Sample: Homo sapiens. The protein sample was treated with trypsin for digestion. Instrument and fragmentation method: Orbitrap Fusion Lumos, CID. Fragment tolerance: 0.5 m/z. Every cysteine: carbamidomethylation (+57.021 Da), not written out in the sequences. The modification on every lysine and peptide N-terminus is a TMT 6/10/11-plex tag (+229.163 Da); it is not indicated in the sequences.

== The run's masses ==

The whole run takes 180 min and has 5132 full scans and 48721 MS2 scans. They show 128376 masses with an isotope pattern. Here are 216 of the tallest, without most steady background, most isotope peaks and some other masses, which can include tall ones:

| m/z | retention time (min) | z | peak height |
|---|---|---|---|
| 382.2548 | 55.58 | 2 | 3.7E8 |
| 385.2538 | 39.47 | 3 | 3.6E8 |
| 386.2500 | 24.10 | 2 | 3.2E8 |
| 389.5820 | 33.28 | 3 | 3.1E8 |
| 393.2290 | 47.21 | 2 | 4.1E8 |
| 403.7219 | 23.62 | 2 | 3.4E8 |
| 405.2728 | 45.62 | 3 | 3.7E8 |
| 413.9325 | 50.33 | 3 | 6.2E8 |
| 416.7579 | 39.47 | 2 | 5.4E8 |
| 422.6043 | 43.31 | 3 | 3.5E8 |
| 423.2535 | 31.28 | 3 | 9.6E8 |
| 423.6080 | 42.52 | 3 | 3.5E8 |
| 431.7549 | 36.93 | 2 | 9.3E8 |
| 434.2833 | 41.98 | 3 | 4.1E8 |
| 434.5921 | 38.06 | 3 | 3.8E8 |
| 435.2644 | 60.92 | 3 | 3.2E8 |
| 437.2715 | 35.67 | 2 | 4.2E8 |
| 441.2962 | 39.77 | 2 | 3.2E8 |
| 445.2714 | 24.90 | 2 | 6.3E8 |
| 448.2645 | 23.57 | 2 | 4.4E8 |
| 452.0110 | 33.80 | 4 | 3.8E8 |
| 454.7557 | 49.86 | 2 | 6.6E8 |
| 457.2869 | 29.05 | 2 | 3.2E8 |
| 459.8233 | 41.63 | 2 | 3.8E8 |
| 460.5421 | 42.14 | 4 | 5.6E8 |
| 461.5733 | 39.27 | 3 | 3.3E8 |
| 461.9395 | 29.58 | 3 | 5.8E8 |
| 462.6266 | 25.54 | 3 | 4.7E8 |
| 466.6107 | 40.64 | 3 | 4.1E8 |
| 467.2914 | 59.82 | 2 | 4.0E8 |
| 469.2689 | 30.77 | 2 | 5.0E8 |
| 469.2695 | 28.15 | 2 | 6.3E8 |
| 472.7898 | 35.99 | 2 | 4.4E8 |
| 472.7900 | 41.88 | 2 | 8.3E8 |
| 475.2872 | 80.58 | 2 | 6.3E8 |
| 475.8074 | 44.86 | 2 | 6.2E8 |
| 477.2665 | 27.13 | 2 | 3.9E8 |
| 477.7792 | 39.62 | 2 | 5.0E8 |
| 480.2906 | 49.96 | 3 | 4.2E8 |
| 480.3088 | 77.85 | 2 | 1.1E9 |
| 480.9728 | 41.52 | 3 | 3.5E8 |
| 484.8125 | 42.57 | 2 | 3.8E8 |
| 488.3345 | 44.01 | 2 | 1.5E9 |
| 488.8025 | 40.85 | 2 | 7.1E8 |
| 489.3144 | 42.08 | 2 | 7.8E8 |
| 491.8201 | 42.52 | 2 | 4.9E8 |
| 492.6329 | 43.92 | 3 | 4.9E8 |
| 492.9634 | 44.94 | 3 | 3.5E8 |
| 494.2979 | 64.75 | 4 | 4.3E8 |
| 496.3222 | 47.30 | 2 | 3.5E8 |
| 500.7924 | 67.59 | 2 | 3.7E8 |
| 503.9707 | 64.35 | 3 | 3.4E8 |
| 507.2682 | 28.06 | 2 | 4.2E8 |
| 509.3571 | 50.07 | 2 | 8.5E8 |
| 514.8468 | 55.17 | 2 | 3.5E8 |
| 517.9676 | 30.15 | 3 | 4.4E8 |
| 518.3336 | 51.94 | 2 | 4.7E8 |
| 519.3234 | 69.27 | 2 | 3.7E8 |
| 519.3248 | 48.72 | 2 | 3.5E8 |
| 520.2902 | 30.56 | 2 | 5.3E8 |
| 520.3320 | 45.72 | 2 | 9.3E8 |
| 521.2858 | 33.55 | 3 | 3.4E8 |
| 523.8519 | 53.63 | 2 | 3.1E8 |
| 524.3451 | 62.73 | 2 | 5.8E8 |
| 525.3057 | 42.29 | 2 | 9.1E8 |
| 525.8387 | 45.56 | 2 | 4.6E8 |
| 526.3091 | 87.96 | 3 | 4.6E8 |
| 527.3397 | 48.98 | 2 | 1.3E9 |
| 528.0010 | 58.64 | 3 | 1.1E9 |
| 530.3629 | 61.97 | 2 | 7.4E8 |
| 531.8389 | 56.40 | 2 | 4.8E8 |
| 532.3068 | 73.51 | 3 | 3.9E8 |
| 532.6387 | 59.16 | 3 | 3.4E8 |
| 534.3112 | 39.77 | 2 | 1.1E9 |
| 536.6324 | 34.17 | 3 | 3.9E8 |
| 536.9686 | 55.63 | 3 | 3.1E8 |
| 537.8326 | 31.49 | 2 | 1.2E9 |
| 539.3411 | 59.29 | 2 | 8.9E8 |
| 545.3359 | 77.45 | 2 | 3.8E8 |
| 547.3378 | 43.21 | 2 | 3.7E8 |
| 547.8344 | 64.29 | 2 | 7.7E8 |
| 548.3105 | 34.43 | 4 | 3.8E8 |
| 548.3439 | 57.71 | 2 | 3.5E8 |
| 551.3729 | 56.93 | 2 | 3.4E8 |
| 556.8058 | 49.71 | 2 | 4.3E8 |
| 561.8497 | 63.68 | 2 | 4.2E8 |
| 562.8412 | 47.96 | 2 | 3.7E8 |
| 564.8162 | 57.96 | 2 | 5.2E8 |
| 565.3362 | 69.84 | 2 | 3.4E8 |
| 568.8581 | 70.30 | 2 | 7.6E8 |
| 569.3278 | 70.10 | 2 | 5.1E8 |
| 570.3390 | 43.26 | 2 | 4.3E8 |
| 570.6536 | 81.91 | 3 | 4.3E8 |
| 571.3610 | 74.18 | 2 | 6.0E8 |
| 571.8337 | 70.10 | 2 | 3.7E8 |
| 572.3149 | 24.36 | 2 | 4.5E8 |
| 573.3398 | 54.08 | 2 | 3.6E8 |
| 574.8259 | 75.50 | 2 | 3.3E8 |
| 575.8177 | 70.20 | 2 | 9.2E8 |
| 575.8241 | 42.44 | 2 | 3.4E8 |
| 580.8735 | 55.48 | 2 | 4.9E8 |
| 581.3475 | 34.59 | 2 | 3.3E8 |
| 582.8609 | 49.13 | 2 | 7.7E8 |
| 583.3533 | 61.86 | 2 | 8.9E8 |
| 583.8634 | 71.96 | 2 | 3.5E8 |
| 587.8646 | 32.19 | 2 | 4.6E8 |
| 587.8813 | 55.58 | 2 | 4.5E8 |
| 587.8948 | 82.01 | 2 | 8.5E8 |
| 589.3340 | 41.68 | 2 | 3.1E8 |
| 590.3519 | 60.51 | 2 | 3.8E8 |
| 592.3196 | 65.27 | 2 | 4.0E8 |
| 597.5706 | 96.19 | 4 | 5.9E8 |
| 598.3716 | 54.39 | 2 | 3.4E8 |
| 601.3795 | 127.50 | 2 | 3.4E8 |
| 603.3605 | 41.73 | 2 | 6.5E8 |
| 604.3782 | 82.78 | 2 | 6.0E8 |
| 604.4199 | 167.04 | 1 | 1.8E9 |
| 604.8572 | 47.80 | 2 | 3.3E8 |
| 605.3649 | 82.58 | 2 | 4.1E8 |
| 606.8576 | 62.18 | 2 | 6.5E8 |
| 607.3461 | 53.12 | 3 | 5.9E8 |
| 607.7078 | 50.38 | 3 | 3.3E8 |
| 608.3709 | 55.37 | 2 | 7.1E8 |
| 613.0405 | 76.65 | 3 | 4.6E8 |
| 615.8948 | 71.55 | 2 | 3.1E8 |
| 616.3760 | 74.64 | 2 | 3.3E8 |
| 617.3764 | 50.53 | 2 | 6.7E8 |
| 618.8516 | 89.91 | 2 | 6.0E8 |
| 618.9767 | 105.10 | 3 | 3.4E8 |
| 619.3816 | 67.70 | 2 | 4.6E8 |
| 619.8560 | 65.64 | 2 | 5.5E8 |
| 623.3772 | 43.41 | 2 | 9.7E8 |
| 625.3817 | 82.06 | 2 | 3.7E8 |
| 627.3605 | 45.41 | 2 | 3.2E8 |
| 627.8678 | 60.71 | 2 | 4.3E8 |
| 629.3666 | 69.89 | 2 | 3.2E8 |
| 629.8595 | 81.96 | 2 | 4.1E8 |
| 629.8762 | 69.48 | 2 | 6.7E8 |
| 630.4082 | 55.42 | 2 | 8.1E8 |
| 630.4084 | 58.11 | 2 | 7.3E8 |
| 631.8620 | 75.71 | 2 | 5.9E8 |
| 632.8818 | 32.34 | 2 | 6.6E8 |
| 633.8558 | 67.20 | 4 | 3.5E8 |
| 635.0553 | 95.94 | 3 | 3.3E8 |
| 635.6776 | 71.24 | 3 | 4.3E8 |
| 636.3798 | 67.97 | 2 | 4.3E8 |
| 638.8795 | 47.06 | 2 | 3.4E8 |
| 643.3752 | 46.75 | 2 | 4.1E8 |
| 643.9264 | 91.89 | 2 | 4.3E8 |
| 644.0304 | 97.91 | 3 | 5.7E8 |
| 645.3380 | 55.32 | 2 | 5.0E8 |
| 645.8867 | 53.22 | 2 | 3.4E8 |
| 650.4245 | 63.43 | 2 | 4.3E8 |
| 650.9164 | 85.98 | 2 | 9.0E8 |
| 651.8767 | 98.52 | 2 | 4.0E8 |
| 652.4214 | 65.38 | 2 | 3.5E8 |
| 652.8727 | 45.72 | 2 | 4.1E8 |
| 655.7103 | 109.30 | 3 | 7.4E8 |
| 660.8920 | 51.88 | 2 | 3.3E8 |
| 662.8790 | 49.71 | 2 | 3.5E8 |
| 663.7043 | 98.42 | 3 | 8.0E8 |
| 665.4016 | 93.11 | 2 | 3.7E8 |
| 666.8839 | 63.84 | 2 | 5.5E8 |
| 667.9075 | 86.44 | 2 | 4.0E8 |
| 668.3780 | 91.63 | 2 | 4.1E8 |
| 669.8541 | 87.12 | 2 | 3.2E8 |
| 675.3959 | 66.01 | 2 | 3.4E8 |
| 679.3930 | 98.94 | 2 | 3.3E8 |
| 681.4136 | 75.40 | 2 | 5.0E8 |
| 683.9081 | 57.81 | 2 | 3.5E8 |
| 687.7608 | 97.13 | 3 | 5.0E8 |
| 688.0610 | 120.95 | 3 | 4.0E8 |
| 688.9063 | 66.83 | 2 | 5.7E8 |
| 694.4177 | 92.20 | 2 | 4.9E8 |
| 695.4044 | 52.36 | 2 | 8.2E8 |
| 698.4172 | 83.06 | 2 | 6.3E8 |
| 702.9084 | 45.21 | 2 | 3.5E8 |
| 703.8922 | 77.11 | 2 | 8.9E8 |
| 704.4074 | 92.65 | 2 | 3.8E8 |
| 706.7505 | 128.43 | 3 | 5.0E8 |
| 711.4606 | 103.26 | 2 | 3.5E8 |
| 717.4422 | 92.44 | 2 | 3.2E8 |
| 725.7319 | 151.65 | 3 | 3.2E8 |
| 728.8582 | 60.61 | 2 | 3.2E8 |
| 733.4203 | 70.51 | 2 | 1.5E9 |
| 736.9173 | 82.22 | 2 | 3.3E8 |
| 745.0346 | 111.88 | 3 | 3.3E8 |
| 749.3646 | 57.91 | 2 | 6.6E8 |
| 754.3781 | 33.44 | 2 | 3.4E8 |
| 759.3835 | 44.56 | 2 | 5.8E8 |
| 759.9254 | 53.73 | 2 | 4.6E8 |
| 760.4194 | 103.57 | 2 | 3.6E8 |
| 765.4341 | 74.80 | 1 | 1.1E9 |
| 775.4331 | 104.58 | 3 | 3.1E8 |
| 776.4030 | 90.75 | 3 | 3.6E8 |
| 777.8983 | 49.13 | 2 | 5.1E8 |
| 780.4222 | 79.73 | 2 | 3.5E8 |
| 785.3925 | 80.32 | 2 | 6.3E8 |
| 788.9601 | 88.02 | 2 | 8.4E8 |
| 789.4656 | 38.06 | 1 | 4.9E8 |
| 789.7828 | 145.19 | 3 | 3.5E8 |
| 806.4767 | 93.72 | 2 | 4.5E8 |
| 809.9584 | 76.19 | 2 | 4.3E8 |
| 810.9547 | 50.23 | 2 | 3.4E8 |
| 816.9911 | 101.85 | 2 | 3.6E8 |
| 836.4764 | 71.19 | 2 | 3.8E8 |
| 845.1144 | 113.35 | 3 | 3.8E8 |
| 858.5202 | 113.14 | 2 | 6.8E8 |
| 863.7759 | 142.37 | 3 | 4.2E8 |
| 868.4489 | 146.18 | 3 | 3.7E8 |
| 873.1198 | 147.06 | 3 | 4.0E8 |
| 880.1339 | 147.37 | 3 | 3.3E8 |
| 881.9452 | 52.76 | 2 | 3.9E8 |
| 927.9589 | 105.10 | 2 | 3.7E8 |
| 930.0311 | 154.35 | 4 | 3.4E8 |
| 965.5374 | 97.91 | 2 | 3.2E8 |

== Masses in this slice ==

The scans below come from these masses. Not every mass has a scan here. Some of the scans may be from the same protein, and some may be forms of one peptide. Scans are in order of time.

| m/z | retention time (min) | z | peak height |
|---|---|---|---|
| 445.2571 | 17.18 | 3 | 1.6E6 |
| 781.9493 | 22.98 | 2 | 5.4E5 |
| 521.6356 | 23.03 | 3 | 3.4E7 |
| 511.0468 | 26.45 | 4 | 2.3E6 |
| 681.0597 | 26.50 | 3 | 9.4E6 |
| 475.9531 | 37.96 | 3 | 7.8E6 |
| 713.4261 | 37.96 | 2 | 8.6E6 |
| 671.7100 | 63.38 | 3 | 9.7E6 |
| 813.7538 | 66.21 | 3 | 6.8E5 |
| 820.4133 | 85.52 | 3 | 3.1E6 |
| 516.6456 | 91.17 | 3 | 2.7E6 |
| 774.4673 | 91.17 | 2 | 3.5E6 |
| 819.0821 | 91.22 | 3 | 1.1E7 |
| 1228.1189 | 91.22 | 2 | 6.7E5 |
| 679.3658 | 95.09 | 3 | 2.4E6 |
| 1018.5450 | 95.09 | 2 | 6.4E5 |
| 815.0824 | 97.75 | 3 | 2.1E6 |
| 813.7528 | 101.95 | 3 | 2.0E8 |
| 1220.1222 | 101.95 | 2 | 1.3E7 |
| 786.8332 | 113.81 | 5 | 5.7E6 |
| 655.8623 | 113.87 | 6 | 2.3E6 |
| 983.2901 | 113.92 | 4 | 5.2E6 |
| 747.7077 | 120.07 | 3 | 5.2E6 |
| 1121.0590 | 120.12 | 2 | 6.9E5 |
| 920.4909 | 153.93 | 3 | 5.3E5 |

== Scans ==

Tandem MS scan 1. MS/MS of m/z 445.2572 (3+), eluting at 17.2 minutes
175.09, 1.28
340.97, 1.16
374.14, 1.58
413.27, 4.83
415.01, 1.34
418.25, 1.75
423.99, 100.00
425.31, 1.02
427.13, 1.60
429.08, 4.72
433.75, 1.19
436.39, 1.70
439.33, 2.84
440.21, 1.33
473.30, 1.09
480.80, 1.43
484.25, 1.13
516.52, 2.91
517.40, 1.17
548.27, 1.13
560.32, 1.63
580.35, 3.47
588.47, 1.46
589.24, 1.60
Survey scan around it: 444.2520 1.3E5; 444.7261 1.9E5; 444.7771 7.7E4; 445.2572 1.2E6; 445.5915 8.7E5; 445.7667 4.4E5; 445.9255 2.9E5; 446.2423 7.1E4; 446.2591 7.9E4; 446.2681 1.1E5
Best candidate: RVAAM[Oxidation]SVAQR
Est. probability: 0.90
Other contenders: n/a
Protein: ATP-dependent RNA helicase DHX15 (DHX15, O43143)
Fragment assignments: b8 2+ = 516.52 | b9 2+ = 580.35 | precursor-H2O 3+ = 439.33

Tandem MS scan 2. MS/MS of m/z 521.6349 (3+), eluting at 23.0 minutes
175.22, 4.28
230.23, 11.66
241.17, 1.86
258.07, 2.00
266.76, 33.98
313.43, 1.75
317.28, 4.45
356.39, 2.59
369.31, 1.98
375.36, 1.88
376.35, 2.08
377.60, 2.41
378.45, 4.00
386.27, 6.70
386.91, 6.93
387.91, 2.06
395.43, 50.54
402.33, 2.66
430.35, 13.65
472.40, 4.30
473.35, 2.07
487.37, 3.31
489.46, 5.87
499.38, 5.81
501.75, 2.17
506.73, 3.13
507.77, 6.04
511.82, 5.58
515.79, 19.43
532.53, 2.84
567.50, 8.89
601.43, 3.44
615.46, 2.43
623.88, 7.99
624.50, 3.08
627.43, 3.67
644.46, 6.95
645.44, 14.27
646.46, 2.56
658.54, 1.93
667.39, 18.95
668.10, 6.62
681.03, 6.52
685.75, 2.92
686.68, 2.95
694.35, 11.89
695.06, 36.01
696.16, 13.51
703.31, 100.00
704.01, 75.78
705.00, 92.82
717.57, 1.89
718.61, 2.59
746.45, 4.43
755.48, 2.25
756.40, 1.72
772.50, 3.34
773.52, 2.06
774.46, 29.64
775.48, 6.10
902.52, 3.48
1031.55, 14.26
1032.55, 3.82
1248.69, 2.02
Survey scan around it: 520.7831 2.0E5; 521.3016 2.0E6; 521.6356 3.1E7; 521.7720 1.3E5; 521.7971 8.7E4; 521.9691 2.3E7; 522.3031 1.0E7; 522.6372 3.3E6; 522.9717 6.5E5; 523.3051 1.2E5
Best candidate: SISQEQEKR
Est. probability: 0.99
Other contenders: n/a
Protein: TBC1 domain family member 15 (TBC1D15, Q8TC07)
Fragment assignments: y1 = 175.22 | y2 = 532.53 | y2 2+ = 266.76 | y4 2+ = 395.43 | y7 2+ = 567.50 | y8 2+ = 623.88 | b1 = 317.28 | b2 = 430.35 | b4 = 645.44 | b5 = 774.46 | b6 = 902.52 | b7 = 1031.55 | b8 2+ = 695.06 | y3-NH3 = 644.46 | y4-NH3 = 772.50 | b3-H2O = 499.38 | b4-H2O = 627.43 | a2 = 402.33 | a3 = 489.46 | precursor-H2O 3+ = 515.79 | b4 isotope = 646.46 | y4-NH3 isotope = 773.52 | b5 isotope = 775.48 | b7 isotope = 1032.55

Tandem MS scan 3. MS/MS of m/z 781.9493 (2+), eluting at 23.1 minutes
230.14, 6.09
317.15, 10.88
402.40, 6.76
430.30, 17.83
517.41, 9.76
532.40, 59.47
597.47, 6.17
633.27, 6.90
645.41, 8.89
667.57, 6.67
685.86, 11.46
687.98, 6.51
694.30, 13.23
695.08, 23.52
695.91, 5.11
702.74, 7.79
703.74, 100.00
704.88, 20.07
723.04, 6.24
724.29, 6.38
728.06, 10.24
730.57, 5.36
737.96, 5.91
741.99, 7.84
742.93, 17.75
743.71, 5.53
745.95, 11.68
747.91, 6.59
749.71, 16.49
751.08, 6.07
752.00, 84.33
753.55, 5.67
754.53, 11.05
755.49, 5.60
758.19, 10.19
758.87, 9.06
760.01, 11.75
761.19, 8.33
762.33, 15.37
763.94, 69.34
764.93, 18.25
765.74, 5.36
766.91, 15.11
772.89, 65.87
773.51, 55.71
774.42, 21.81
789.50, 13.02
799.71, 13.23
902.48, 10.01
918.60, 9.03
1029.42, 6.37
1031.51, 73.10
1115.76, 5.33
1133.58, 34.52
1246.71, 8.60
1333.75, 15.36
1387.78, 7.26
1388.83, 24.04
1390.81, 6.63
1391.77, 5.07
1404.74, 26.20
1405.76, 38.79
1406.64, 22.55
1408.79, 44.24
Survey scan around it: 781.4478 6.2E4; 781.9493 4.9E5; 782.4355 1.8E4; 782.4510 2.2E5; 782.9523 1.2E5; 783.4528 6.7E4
Same neutral mass as scan 2, in a different charge state and at about the same time. Shared peaks include that scan's b1, b2, b4, b6, b7, b8 2+ and y2.
Best candidate: SISQEQEKR
Est. probability: 0.99
Other contenders: n/a
Protein: TBC1 domain family member 15 (TBC1D15, Q8TC07)
Fragment assignments: y2 = 532.40 | y4 = 789.50 | y5 = 918.60 | y7 = 1133.58 | y8 = 1246.71 | b1 = 317.15 | b2 = 430.30 | b3 = 517.41 | b4 = 645.41 | b6 = 902.48 | b7 = 1031.51 | b8 = 1388.83 | b8 2+ = 695.08 | a2 = 402.40 | precursor-H2O 2+ = 772.89

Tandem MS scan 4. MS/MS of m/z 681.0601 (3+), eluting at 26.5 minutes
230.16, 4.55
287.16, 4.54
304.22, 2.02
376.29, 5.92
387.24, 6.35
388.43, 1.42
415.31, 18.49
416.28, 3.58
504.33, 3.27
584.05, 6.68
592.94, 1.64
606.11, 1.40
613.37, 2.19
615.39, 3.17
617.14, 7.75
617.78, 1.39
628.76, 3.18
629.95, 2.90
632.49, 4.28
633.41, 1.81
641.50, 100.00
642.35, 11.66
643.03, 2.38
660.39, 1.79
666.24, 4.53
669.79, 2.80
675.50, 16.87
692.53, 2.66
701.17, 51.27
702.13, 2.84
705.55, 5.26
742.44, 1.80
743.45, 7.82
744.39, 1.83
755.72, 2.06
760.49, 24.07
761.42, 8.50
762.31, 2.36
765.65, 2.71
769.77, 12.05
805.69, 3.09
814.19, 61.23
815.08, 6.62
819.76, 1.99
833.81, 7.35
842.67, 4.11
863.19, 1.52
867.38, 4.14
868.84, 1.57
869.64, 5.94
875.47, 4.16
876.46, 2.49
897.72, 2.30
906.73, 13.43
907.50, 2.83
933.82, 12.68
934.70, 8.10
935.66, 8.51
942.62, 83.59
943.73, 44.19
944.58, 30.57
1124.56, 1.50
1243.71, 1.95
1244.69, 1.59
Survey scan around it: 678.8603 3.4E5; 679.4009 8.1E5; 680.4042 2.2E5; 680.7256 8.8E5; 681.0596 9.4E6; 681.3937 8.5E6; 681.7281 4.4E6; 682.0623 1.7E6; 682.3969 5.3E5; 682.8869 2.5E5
Best candidate: GQPEPAKDQQQK
Est. probability: 0.99
Other contenders: n/a
Protein: RNA-binding protein 28 (RBM28, Q9NW13)
Fragment assignments: y1 = 376.29 | y2 = 504.33 | y4 = 760.49 | y5 = 875.47 | y6 2+ = 617.14 | y8 2+ = 701.17 | y9 2+ = 765.65 | y10 2+ = 814.19 | b1 = 287.16 | b2 = 415.31 | b7 2+ = 584.05 | b9 2+ = 705.55 | b10 2+ = 769.77 | y3-NH3 = 615.39 | y4-NH3 = 743.45 | a2 = 387.24 | b8 2+ or b4 = 641.50 | precursor-H2O 3+ = 675.50 | b2 isotope = 416.28 | y4-NH3 isotope = 744.39 | y4 isotope = 761.42 | y5 isotope = 876.46

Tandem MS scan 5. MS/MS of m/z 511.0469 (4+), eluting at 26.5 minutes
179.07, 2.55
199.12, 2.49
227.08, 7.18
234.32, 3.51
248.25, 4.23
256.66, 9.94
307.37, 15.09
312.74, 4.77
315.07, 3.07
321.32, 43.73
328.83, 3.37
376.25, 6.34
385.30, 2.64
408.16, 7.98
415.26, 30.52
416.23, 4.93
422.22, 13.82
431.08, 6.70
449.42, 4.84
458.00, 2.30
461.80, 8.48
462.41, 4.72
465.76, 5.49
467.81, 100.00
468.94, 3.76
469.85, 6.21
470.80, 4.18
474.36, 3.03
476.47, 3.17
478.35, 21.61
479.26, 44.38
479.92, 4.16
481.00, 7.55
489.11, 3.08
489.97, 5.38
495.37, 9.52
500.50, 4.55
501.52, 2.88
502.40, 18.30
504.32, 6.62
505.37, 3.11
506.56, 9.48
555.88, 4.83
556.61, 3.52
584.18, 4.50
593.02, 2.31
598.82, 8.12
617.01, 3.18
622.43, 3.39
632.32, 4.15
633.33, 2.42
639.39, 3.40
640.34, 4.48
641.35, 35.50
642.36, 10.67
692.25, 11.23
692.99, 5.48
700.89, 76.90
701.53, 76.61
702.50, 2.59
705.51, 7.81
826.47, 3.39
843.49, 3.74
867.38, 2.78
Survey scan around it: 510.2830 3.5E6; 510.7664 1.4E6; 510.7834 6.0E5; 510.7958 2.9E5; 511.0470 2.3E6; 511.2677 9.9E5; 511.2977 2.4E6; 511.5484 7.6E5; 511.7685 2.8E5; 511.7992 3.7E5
The same neutral mass as scan 4, at another charge and at about the same time. Recurring here: scan 4's b2, y1, y2, y6 2+ and y8 2+.
Best candidate: GQPEPAKDQQQK
Est. probability: 0.99
Other contenders: n/a
Protein: RNA-binding protein 28 (RBM28, Q9NW13)
Fragment assignments: y1 = 376.25 | y2 = 504.32 | y6 2+ = 617.01 | y8 2+ = 700.89 | y8 3+ = 467.81 | b2 = 415.26 | b3 2+ = 256.66 | b4 2+ = 321.32 | y8-H2O 3+ = 461.80 | b3-NH3 = 495.37 | b4 or b8 2+ = 641.35 | y8-H2O 2+ or y8-NH3 2+ = 692.25 | precursor-H2O 4+ = 506.56 | b2 isotope = 416.23

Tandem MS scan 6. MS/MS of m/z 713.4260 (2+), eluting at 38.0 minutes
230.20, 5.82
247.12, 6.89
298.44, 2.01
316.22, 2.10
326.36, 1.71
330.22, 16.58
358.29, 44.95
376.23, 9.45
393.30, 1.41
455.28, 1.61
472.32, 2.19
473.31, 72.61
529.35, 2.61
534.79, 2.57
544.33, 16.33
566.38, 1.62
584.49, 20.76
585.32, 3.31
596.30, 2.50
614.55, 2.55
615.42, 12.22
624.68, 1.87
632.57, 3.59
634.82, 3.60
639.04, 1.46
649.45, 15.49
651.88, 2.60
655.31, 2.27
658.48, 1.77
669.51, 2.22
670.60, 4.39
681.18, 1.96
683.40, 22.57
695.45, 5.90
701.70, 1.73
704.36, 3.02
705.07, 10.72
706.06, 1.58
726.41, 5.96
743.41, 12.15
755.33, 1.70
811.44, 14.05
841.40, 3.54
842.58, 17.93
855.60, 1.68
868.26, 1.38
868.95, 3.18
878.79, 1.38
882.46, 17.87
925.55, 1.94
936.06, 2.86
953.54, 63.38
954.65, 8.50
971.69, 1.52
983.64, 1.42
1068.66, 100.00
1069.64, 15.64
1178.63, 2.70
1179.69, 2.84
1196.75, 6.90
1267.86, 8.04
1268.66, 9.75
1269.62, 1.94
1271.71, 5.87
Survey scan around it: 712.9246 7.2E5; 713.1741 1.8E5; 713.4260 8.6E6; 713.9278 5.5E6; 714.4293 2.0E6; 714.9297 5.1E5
Best candidate: QPEVQAAPK
Est. probability: 0.99
Other contenders: n/a
Protein: Coiled-coil domain-containing protein 137 (CCDC137, Q6PK04)
Fragment assignments: y1 = 376.23 | y2 = 473.31 | y3 = 544.33 | y4 = 615.42 | y5 = 743.41 | y6 = 842.58 | y8 = 1068.66 | y8 2+ = 534.79 | b1 = 358.29 | b3 = 584.49 | b4 = 683.40 | b5 = 811.44 | b6 = 882.46 | b7 = 953.54 | y5-NH3 = 726.41 | a1 = 330.22 | precursor-H2O 2+ = 704.36 | b3 isotope = 585.32 | b7 isotope = 954.65 | y8 isotope = 1069.64

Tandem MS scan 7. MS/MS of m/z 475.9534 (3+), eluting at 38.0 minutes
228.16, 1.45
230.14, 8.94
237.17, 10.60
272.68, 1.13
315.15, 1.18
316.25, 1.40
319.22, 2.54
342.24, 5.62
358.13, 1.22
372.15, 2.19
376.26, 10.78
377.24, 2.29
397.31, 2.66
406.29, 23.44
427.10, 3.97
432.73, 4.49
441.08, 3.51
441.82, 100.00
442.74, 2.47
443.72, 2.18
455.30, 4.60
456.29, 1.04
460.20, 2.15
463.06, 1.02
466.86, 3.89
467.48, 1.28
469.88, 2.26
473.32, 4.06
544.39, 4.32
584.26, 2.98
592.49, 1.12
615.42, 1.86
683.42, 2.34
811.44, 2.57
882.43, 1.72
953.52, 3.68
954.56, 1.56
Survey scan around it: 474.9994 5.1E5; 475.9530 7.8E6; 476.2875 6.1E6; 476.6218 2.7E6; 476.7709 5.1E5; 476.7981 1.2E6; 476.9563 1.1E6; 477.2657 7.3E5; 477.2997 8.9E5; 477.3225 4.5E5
Same neutral mass as scan 6, in a different charge state and at about the same time. Shared peaks include scan 6's b3, b4, b5, b7, y1, y2, y3 and y4.
Best candidate: QPEVQAAPK
Est. probability: 0.99
Other contenders: n/a
Protein: Coiled-coil domain-containing protein 137 (CCDC137, Q6PK04)
Fragment assignments: y1 = 376.26 | y2 = 473.32 | y2 2+ = 237.17 | y3 = 544.39 | y4 = 615.42 | y5 2+ = 372.15 | b3 = 584.26 | b4 = 683.42 | b4 2+ = 342.24 | b5 = 811.44 | b5 2+ = 406.29 | b6 2+ = 441.82 | b7 = 953.52 | b5-H2O 2+ = 397.31 | b6-H2O 2+ = 432.73 | y1 isotope = 377.24 | b7 isotope = 954.56

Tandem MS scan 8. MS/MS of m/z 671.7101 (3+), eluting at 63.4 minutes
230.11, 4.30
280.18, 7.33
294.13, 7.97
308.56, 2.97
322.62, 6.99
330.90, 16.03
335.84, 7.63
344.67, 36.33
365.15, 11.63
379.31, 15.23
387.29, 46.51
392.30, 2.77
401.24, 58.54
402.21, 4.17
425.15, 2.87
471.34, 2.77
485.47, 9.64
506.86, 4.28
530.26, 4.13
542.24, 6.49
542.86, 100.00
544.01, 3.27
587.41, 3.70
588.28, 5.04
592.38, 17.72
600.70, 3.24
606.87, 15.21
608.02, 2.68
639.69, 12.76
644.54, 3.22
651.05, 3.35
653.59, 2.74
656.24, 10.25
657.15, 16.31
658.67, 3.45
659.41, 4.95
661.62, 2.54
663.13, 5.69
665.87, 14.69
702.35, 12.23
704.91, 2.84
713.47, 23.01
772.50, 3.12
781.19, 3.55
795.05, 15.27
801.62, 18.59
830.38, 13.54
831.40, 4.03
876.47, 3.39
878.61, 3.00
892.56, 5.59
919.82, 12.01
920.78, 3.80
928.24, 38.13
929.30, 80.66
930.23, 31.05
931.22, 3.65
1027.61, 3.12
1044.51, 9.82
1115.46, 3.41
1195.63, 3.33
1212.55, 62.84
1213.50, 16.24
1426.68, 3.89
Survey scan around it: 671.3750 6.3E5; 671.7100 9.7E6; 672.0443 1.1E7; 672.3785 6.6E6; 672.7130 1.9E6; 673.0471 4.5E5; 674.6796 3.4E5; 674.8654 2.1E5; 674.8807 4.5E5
Best candidate: KTLPADVQNYYSR
Est. probability: 0.99
Other contenders: n/a
Protein: Protein SCAF11 (SCAF11, Q99590)
Fragment assignments: y3 = 425.15 | y4 = 588.28 | y5 = 702.35 | y6 = 830.38 | y7 = 929.30 | y8 = 1044.51 | y9 = 1115.46 | y10 = 1212.55 | y10 2+ = 606.87 | y12 = 1426.68 | b1 = 587.41 | b2 2+ = 344.67 | b3 = 801.62 | b3 2+ = 401.24 | b5 2+ = 485.47 | b6 2+ = 542.86 | b7 2+ = 592.38 | b8 2+ = 656.24 | b9 2+ = 713.47 | b10 2+ = 795.05 | b11 2+ = 876.47 | b12 2+ = 919.82 | precursor-H2O 3+ = 665.87 | y6 isotope = 831.40 | y7 isotope = 930.23 | y10 isotope = 1213.50

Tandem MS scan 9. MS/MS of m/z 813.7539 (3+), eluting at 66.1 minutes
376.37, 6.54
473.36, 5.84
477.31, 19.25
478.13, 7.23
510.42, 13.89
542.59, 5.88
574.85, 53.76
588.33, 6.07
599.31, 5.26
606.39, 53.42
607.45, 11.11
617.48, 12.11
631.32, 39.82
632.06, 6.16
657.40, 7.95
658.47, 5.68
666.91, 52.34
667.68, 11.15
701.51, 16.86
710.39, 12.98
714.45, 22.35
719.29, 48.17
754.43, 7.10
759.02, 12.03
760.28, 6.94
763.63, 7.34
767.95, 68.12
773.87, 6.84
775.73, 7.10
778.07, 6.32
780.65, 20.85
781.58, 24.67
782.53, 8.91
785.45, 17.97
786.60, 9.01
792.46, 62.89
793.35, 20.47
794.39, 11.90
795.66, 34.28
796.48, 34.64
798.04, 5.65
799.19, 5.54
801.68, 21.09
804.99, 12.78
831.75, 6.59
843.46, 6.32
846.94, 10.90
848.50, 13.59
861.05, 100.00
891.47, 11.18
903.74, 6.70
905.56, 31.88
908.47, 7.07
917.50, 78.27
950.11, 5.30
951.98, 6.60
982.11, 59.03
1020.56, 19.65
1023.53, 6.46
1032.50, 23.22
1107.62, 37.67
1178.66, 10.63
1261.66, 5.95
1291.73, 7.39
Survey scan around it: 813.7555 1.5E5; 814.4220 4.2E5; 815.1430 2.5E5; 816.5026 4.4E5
Best candidate: YM[Oxidation]LTHQELASDGEIETK
Est. probability: 0.99
Other contenders: n/a
Protein: Kinesin-like protein KIF23 (KIF23, Q02241)
Fragment assignments: y1 = 376.37 | y2 = 477.31 | y3 = 606.39 | y4 = 719.29 | y5 = 848.50 | y6 = 905.56 | y7 = 1020.56 | y8 = 1107.62 | y9 = 1178.66 | y10 = 1291.73 | y13 2+ = 843.46 | b4 = 754.43 | b5 = 891.47 | b6 2+ = 510.42 | b7 2+ = 574.85 | b8 = 1261.66 | b8 2+ = 631.32 | b9 2+ = 666.91 | b10 2+ = 710.39 | b11 2+ = 767.95 | b12 2+ = 796.48 | b13 2+ = 861.05 | b14 2+ = 917.50 | b15 2+ = 982.11 | b16 2+ = 1032.50 | y3-H2O = 588.33 | b11-H2O 2+ = 759.02 | b14-H2O 2+ = 908.47 | b10-H2O 2+ or y4-H2O = 701.51 | y2 isotope = 478.13 | y3 isotope = 607.45

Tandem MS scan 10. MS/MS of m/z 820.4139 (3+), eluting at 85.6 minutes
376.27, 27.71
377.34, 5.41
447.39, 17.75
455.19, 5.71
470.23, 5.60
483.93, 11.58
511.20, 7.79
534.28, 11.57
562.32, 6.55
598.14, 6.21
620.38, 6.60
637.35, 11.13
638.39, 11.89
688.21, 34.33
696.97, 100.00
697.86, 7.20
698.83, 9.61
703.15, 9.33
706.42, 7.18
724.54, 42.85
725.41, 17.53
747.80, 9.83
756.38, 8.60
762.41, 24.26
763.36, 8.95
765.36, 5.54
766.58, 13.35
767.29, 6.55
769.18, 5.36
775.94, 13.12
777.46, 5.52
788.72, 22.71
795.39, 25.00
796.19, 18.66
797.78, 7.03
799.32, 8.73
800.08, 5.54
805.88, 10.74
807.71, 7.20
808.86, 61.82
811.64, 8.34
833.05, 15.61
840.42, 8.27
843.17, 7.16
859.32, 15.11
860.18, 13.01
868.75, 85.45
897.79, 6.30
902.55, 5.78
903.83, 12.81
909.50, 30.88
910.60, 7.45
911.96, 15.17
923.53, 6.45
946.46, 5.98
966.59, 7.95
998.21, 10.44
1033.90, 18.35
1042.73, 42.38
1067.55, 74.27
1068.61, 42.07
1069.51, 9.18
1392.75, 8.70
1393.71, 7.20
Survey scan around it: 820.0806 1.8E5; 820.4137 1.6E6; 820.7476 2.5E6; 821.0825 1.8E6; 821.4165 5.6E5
Best candidate: M[Oxidation]ASNIFGTPEENQASW[Trp->Kynurenin]AK
Est. probability: 0.90
Other contenders: n/a
Protein: Jupiter microtubule associated homolog 1 (JPT1, Q9UK76)
Fragment assignments: y1 = 376.27 | y2 = 447.39 | y3 = 637.35 | y4 = 724.54 | y5 = 795.39 | y6 = 923.53 | y10 = 1392.75 | y10 2+ = 696.97 | y11 2+ = 747.80 | y12 2+ = 775.94 | b5 = 762.41 | b6 = 909.50 | b7 = 966.59 | b7 2+ = 483.93 | b8 = 1067.55 | b8 2+ = 534.28 | b13 2+ = 833.05 | b14 2+ = 868.75 | b15 2+ = 911.96 | b17 2+ = 1042.73 | y3-NH3 = 620.38 | y4-H2O = 706.42 | y5-H2O = 777.46 | y13-H2O 2+ = 840.42 | b10-H2O 2+ = 638.39 | b14-H2O 2+ = 859.32 | b16-H2O 2+ or y16-NH3 2+ = 998.21 | y4 isotope = 725.41 | b5 isotope = 763.36 | b6 isotope = 910.60 | b8 isotope = 1068.61 | y10 isotope = 1393.71

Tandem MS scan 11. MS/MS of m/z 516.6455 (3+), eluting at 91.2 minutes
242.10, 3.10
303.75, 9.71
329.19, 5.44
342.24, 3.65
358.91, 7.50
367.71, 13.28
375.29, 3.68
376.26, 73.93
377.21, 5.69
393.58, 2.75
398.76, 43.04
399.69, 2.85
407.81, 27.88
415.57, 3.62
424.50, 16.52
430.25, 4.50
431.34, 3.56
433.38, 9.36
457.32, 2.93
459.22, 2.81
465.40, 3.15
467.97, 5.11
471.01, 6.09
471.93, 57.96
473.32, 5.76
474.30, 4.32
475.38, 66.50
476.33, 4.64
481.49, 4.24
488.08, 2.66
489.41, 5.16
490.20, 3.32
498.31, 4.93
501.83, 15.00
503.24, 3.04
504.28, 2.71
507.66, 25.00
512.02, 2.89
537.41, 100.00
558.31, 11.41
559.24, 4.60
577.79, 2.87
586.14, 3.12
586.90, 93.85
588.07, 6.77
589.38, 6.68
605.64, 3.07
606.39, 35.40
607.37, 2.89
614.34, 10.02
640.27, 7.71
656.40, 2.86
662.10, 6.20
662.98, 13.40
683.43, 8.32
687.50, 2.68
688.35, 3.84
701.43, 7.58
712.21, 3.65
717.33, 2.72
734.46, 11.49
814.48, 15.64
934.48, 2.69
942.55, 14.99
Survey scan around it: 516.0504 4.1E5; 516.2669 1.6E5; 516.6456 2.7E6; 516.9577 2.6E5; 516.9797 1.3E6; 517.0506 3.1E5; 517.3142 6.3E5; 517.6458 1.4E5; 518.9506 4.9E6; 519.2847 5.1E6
Best candidate: AEAISLQMVK
Est. probability: 0.99
Other contenders: n/a
Protein: TBC1 domain family member 15 (TBC1D15, Q8TC07)
Fragment assignments: y1 = 376.26 | y2 = 475.38 | y3 = 606.39 | y3 2+ = 303.75 | y4 = 734.46 | y4 2+ = 367.71 | y5 2+ = 424.50 | y6 = 934.48 | y6 2+ = 467.97 | b2 = 430.25 | b4 = 614.34 | b5 = 701.43 | b6 = 814.48 | b6 2+ = 407.81 | b7 = 942.55 | b7 2+ = 471.93 | b8 2+ = 537.41 | b9 2+ = 586.90 | y2-H2O = 457.32 | y3-NH3 = 589.38 | b5-H2O = 683.43 | b6-H2O 2+ = 398.76 | a3 = 473.32 | y1 isotope = 377.21 | y2 isotope = 476.33 | y3 isotope = 607.37

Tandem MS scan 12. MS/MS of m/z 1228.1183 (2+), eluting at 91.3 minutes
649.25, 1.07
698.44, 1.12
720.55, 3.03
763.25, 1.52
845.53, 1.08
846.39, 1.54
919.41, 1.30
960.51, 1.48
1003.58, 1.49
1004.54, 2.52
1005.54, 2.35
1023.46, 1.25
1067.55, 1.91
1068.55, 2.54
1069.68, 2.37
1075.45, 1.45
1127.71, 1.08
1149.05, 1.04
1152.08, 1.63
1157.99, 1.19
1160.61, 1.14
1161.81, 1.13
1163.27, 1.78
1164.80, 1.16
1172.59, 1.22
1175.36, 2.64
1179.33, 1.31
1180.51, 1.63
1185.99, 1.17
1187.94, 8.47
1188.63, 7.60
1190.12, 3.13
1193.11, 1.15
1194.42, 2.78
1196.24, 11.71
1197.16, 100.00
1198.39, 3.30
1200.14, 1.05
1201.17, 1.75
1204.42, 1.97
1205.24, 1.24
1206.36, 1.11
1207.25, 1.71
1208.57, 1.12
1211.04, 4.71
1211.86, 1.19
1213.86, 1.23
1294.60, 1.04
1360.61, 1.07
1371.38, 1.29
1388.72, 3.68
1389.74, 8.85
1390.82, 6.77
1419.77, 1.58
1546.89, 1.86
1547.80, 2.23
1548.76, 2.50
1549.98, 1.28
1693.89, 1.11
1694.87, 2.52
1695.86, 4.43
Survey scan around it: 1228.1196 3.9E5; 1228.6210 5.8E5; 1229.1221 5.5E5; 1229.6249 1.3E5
Best candidate: M[Oxidation]ASNIFGTPEENQASWAK
Est. probability: 0.90
Other contenders: n/a
Protein: Jupiter microtubule associated homolog 1 (JPT1, Q9UK76)
Fragment assignments: y4 = 720.55 | y10 = 1388.72 | y16 2+ = 1004.54

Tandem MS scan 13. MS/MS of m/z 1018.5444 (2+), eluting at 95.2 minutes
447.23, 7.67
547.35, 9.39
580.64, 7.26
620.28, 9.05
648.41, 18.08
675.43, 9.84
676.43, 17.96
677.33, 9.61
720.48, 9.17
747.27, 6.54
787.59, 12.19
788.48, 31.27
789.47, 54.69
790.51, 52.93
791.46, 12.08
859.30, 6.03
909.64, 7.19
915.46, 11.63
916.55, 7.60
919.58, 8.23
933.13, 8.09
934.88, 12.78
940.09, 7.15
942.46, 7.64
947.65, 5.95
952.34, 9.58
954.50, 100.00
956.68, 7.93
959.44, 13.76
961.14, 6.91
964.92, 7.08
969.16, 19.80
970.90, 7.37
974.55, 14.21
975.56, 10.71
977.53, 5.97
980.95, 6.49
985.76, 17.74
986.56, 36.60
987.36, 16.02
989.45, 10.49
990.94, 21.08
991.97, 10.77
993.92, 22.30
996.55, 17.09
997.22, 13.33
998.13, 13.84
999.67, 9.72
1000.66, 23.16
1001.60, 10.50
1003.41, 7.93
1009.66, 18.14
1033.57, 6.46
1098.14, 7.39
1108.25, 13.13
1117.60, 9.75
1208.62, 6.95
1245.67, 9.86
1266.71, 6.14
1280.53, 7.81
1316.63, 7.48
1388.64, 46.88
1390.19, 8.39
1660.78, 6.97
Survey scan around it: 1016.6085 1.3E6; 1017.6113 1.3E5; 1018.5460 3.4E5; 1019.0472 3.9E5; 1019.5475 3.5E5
Best candidate: IFGTPEENQASWAK
Est. probability: 0.99
Other contenders: n/a
Protein: Jupiter microtubule associated homolog 1 (JPT1, Q9UK76)
Fragment assignments: y2 = 447.23 | y4 = 720.48 | y6 = 919.58 | y7 = 1033.57 | y10 = 1388.64 | b3 = 547.35 | b4 = 648.41 | b7 = 1003.41 | b8 = 1117.60 | b9 = 1245.67 | b10 = 1316.63 | b13 = 1660.78 | a4 = 620.28 | precursor-H2O 2+ = 1009.66

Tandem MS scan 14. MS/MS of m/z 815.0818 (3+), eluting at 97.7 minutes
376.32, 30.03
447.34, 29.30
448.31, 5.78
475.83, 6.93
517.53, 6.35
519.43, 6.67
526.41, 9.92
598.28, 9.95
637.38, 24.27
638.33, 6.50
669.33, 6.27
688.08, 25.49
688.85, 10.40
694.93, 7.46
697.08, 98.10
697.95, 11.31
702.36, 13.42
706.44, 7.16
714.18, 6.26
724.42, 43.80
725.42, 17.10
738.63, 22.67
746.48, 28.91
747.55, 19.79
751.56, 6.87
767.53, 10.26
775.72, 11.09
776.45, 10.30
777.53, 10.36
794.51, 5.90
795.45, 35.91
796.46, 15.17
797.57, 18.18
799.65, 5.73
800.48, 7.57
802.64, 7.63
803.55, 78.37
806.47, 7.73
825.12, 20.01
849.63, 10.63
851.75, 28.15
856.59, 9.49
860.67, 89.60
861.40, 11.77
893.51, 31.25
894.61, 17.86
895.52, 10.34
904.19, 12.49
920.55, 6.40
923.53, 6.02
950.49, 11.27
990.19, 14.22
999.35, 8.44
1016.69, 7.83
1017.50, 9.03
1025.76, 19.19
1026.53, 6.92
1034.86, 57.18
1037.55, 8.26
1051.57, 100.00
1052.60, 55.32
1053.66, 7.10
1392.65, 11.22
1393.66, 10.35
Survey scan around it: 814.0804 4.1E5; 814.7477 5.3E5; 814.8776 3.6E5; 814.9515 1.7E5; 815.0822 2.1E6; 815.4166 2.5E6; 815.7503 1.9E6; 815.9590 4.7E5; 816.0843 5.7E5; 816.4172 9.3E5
Compared with scan 10, the neutral mass is about 16.00 Da lighter. Shared peaks include that scan's y2, y3, y4, y5, y6, y10, y10 2+ and y12 2+. Moved by the same mass, divided by the ion's charge: scan 10's b5 to 746.48, b6 to 893.51, b7 to 950.49, b7 2+ to 475.83, b8 to 1051.57.
Best candidate: MASNIFGTPEENQASW[Trp->Kynurenin]AK
Est. probability: 0.90
Other contenders: n/a
Protein: Jupiter microtubule associated homolog 1 (JPT1, Q9UK76)
Fragment assignments: y1 = 376.32 | y2 = 447.34 | y3 = 637.38 | y4 = 724.42 | y5 = 795.45 | y6 = 923.53 | y7 = 1037.55 | y10 = 1392.65 | y10 2+ = 697.08 | y12 2+ = 775.72 | y13 2+ = 849.63 | b5 = 746.48 | b6 = 893.51 | b7 = 950.49 | b7 2+ = 475.83 | b8 = 1051.57 | b8 2+ = 526.41 | b13 2+ = 825.12 | b14 2+ = 860.67 | b15 2+ = 904.19 | b16 2+ = 999.35 | b17 2+ = 1034.86 | y4-H2O = 706.44 | y5-H2O = 777.53 | y10-H2O 2+ = 688.08 | y11-H2O 2+ = 738.63 | b11-H2O 2+ = 694.93 | b16-H2O 2+ = 990.19 | y2 isotope = 448.31 | y3 isotope = 638.33 | y4 isotope = 725.42 | y5 isotope = 796.46 | b6 isotope = 894.61 | b8 isotope = 1052.60 | y10 isotope = 1393.66

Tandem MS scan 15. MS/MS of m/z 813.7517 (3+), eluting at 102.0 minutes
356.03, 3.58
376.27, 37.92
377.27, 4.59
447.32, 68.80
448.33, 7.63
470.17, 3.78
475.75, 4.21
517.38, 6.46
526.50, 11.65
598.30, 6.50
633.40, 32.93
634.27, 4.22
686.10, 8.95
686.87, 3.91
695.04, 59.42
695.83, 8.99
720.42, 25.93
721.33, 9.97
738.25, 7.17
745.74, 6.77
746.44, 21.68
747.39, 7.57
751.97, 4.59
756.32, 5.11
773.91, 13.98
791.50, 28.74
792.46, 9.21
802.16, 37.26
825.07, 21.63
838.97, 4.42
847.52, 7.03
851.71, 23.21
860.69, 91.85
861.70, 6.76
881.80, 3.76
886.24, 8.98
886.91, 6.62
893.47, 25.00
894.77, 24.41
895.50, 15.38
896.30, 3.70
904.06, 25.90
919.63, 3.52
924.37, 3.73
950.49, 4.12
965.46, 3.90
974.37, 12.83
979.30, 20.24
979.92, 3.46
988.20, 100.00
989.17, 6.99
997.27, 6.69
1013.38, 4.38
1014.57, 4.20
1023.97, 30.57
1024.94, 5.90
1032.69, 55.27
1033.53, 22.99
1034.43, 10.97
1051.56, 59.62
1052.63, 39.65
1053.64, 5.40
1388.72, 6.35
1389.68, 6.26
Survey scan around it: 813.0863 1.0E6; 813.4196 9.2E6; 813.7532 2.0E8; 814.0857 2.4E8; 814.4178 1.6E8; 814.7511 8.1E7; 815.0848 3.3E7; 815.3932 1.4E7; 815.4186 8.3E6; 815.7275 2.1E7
Relative to scan 14, this peptide measures about 3.99 Da lighter. Recurring here: that scan's b6, b7, b8, b8 2+, b13 2+, b14 2+, y1 and y2. Moved by the same mass, divided by the ion's charge: that scan's b17 2+ to 1032.69, y3 to 633.40, y4 to 720.42, y5 to 791.50, y6 to 919.63.
Best candidate: MASNIFGTPEENQASWAK
Est. probability: 0.99
Other contenders: n/a
Protein: Jupiter microtubule associated homolog 1 (JPT1, Q9UK76)
Fragment assignments: y1 = 376.27 | y2 = 447.32 | y3 = 633.40 | y4 = 720.42 | y5 = 791.50 | y6 = 919.63 | y7 2+ = 517.38 | y10 2+ = 695.04 | y12 2+ = 773.91 | y13 2+ = 847.52 | b5 = 746.44 | b6 = 893.47 | b7 = 950.49 | b8 = 1051.56 | b8 2+ = 526.50 | b13 2+ = 825.07 | b14 2+ = 860.69 | b17 2+ = 1032.69 | y10-H2O 2+ = 686.10 | b12-H2O 2+ = 751.97 | b16-H2O 2+ = 988.20 | b15 2+ or y14 2+ = 904.06 | y1 isotope = 377.27 | y2 isotope = 448.33 | y3 isotope = 634.27 | y4 isotope = 721.33 | b5 isotope = 747.39 | y5 isotope = 792.46 | b8 isotope = 1052.63

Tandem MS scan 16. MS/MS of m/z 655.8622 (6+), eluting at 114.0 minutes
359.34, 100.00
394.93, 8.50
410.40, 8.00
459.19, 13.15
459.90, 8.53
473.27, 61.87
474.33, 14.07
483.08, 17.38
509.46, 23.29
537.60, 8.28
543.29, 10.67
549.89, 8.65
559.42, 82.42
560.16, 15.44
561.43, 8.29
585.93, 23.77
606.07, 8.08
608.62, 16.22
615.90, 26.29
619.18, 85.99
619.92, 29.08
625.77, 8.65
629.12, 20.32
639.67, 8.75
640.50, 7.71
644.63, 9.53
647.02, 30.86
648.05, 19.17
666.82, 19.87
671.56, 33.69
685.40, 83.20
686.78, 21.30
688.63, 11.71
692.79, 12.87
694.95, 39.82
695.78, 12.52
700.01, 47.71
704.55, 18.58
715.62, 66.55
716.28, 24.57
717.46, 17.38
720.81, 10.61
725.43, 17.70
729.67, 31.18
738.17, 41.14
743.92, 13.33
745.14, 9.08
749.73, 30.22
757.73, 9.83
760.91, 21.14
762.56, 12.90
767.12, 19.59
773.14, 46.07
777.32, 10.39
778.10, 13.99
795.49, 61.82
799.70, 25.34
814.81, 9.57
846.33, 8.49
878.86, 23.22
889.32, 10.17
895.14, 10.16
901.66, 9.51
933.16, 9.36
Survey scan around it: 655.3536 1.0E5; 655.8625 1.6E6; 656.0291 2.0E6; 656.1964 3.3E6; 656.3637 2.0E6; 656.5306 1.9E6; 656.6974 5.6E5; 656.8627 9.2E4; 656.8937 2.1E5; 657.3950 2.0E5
Best candidate: KYTLPPGVDPTQVSSSLSPEGTLTVEAPM[Oxidation]PK
Est. probability: 0.90
Other contenders: n/a
Protein: Heat shock protein beta-1 (HSPB1, P04792)
Fragment assignments: y2 = 473.27 | y11 2+ = 694.95 | b4 2+ = 483.08 | b7 2+ = 608.62 | b9 2+ = 715.62 | a1 = 559.42 | y4 2+ or y1-NH3 = 359.34 | y2 isotope = 474.33

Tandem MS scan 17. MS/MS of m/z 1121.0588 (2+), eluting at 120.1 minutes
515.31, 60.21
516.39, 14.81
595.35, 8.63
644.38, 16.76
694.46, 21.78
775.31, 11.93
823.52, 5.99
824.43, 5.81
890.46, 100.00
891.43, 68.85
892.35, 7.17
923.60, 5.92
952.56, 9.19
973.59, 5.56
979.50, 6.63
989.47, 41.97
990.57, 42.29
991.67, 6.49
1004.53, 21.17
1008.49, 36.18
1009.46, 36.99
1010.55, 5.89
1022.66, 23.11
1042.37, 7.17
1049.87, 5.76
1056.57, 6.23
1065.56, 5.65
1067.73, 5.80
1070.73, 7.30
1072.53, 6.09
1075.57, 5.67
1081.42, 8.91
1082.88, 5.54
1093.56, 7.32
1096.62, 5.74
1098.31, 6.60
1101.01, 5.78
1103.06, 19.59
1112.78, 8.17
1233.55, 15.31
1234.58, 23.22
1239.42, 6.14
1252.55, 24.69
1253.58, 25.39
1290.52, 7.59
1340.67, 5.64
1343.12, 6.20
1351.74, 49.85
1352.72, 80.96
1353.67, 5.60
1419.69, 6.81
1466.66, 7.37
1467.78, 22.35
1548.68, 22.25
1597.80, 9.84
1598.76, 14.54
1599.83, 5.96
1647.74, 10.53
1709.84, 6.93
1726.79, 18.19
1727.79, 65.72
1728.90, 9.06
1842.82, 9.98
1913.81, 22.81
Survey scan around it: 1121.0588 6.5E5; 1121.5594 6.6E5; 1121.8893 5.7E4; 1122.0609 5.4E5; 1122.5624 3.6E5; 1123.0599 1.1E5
Best candidate: VADEMDVMLGQEVGYSIR
Est. probability: 0.99
Other contenders: n/a
Protein: ATP-dependent RNA helicase DHX15 (DHX15, O43143)
Fragment assignments: y5 = 595.35 | y6 = 694.46 | y7 = 823.52 | y9 = 1008.49 | y11 = 1252.55 | y12 = 1351.74 | y13 = 1466.66 | y14 = 1597.80 | y15 = 1726.79 | b3 = 515.31 | b4 = 644.38 | b5 = 775.31 | b6 = 890.46 | b7 = 989.47 | b9 = 1233.55 | b10 = 1290.52 | y11-H2O = 1234.58 | y15-NH3 = 1709.84 | b3 isotope = 516.39 | b6 isotope = 891.43

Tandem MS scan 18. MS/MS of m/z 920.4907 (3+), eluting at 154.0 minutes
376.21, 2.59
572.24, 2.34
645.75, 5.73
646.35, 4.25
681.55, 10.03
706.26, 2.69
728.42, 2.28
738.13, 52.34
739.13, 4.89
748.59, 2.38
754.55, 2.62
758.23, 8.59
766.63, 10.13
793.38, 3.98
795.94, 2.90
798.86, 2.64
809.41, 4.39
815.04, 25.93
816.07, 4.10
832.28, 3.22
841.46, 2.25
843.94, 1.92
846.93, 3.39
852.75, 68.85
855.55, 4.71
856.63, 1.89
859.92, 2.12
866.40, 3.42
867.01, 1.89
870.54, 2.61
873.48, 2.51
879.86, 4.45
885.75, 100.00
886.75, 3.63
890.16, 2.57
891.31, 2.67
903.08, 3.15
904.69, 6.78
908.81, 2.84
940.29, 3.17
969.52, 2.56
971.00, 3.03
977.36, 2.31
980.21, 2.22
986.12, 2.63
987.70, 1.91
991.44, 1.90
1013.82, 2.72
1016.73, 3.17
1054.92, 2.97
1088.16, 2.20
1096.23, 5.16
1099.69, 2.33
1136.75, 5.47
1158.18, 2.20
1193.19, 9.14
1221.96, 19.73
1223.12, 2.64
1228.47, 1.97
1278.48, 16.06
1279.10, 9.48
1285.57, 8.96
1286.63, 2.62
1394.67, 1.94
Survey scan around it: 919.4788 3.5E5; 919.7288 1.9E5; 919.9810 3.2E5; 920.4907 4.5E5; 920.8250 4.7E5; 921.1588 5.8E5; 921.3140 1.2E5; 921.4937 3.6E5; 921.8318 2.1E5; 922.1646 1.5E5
Best candidate: VDKNDIFAIGSLM[Oxidation]DDYLGLVS
Est. probability: 0.99
Other contenders: n/a
Protein: DNA-directed RNA polymerase II subunit RPB7 (POLR2G, P62487)
Fragment assignments: y11 = 1228.47 | y12 = 1285.57 | b8 2+ = 681.55 | b9 2+ = 738.13 | b13 2+ = 940.29 | b16 2+ = 1136.75 | b17 2+ = 1193.19 | b18 2+ = 1221.96 | b19 2+ = 1278.48 | b10 2+ or y7 = 766.63 | y12 isotope = 1286.63

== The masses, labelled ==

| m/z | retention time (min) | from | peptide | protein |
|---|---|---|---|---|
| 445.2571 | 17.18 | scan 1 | RVAAM[Oxidation]SVAQR | DHX15 |
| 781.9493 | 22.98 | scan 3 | SISQEQEKR | TBC1D15 |
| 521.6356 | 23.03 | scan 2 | SISQEQEKR | TBC1D15 |
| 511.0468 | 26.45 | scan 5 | GQPEPAKDQQQK | RBM28 |
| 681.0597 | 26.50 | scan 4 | GQPEPAKDQQQK | RBM28 |
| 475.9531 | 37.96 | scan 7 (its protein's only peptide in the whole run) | QPEVQAAPK | CCDC137 (rests on one peptide) |
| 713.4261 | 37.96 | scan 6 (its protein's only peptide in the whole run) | QPEVQAAPK | CCDC137 (rests on one peptide) |
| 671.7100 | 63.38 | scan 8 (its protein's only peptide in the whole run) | KTLPADVQNYYSR | SCAF11 (rests on one peptide) |
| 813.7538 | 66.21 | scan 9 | YM[Oxidation]LTHQELASDGEIETK | KIF23 |
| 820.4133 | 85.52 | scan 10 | M[Oxidation]ASNIFGTPEENQASW[Trp->Kynurenin]AK | JPT1 |
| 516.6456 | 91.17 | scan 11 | AEAISLQMVK | TBC1D15 |
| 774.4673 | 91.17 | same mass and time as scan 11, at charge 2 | AEAISLQMVK | TBC1D15 |
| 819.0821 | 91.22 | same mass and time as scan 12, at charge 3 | M[Oxidation]ASNIFGTPEENQASWAK | JPT1 |
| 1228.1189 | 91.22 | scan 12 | M[Oxidation]ASNIFGTPEENQASWAK | JPT1 |
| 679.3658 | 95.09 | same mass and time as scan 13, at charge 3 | IFGTPEENQASWAK | JPT1 |
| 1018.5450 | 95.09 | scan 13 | IFGTPEENQASWAK | JPT1 |
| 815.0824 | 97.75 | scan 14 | MASNIFGTPEENQASW[Trp->Kynurenin]AK | JPT1 |
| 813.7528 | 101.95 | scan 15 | MASNIFGTPEENQASWAK | JPT1 |
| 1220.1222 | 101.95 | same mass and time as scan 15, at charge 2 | MASNIFGTPEENQASWAK | JPT1 |
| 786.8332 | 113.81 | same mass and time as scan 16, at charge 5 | KYTLPPGVDPTQVSSSLSPEGTLTVEAPM[Oxidation]PK | HSPB1 |
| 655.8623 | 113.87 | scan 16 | KYTLPPGVDPTQVSSSLSPEGTLTVEAPM[Oxidation]PK | HSPB1 |
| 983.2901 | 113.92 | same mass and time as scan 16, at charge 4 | KYTLPPGVDPTQVSSSLSPEGTLTVEAPM[Oxidation]PK | HSPB1 |
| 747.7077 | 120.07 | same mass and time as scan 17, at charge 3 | VADEMDVMLGQEVGYSIR | DHX15 |
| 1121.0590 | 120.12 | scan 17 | VADEMDVMLGQEVGYSIR | DHX15 |
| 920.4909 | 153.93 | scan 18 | VDKNDIFAIGSLM[Oxidation]DDYLGLVS | POLR2G |

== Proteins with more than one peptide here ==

- Scans 1 and 17: 2 peptides of ATP-dependent RNA helicase DHX15 (DHX15, O43143). These scans cover residues 195-222 of its 795 residues.
- Scans 2, 3 and 11: 2 peptides of TBC1 domain family member 15 (TBC1D15, Q8TC07). These scans cover residues 392-400 and 607-616 of its 691 residues.
- Scans 10, 12, 13, 14 and 15: 2 peptides of Jupiter microtubule associated homolog 1 (JPT1, Q9UK76). These scans cover residues 47-64 of its 154 residues.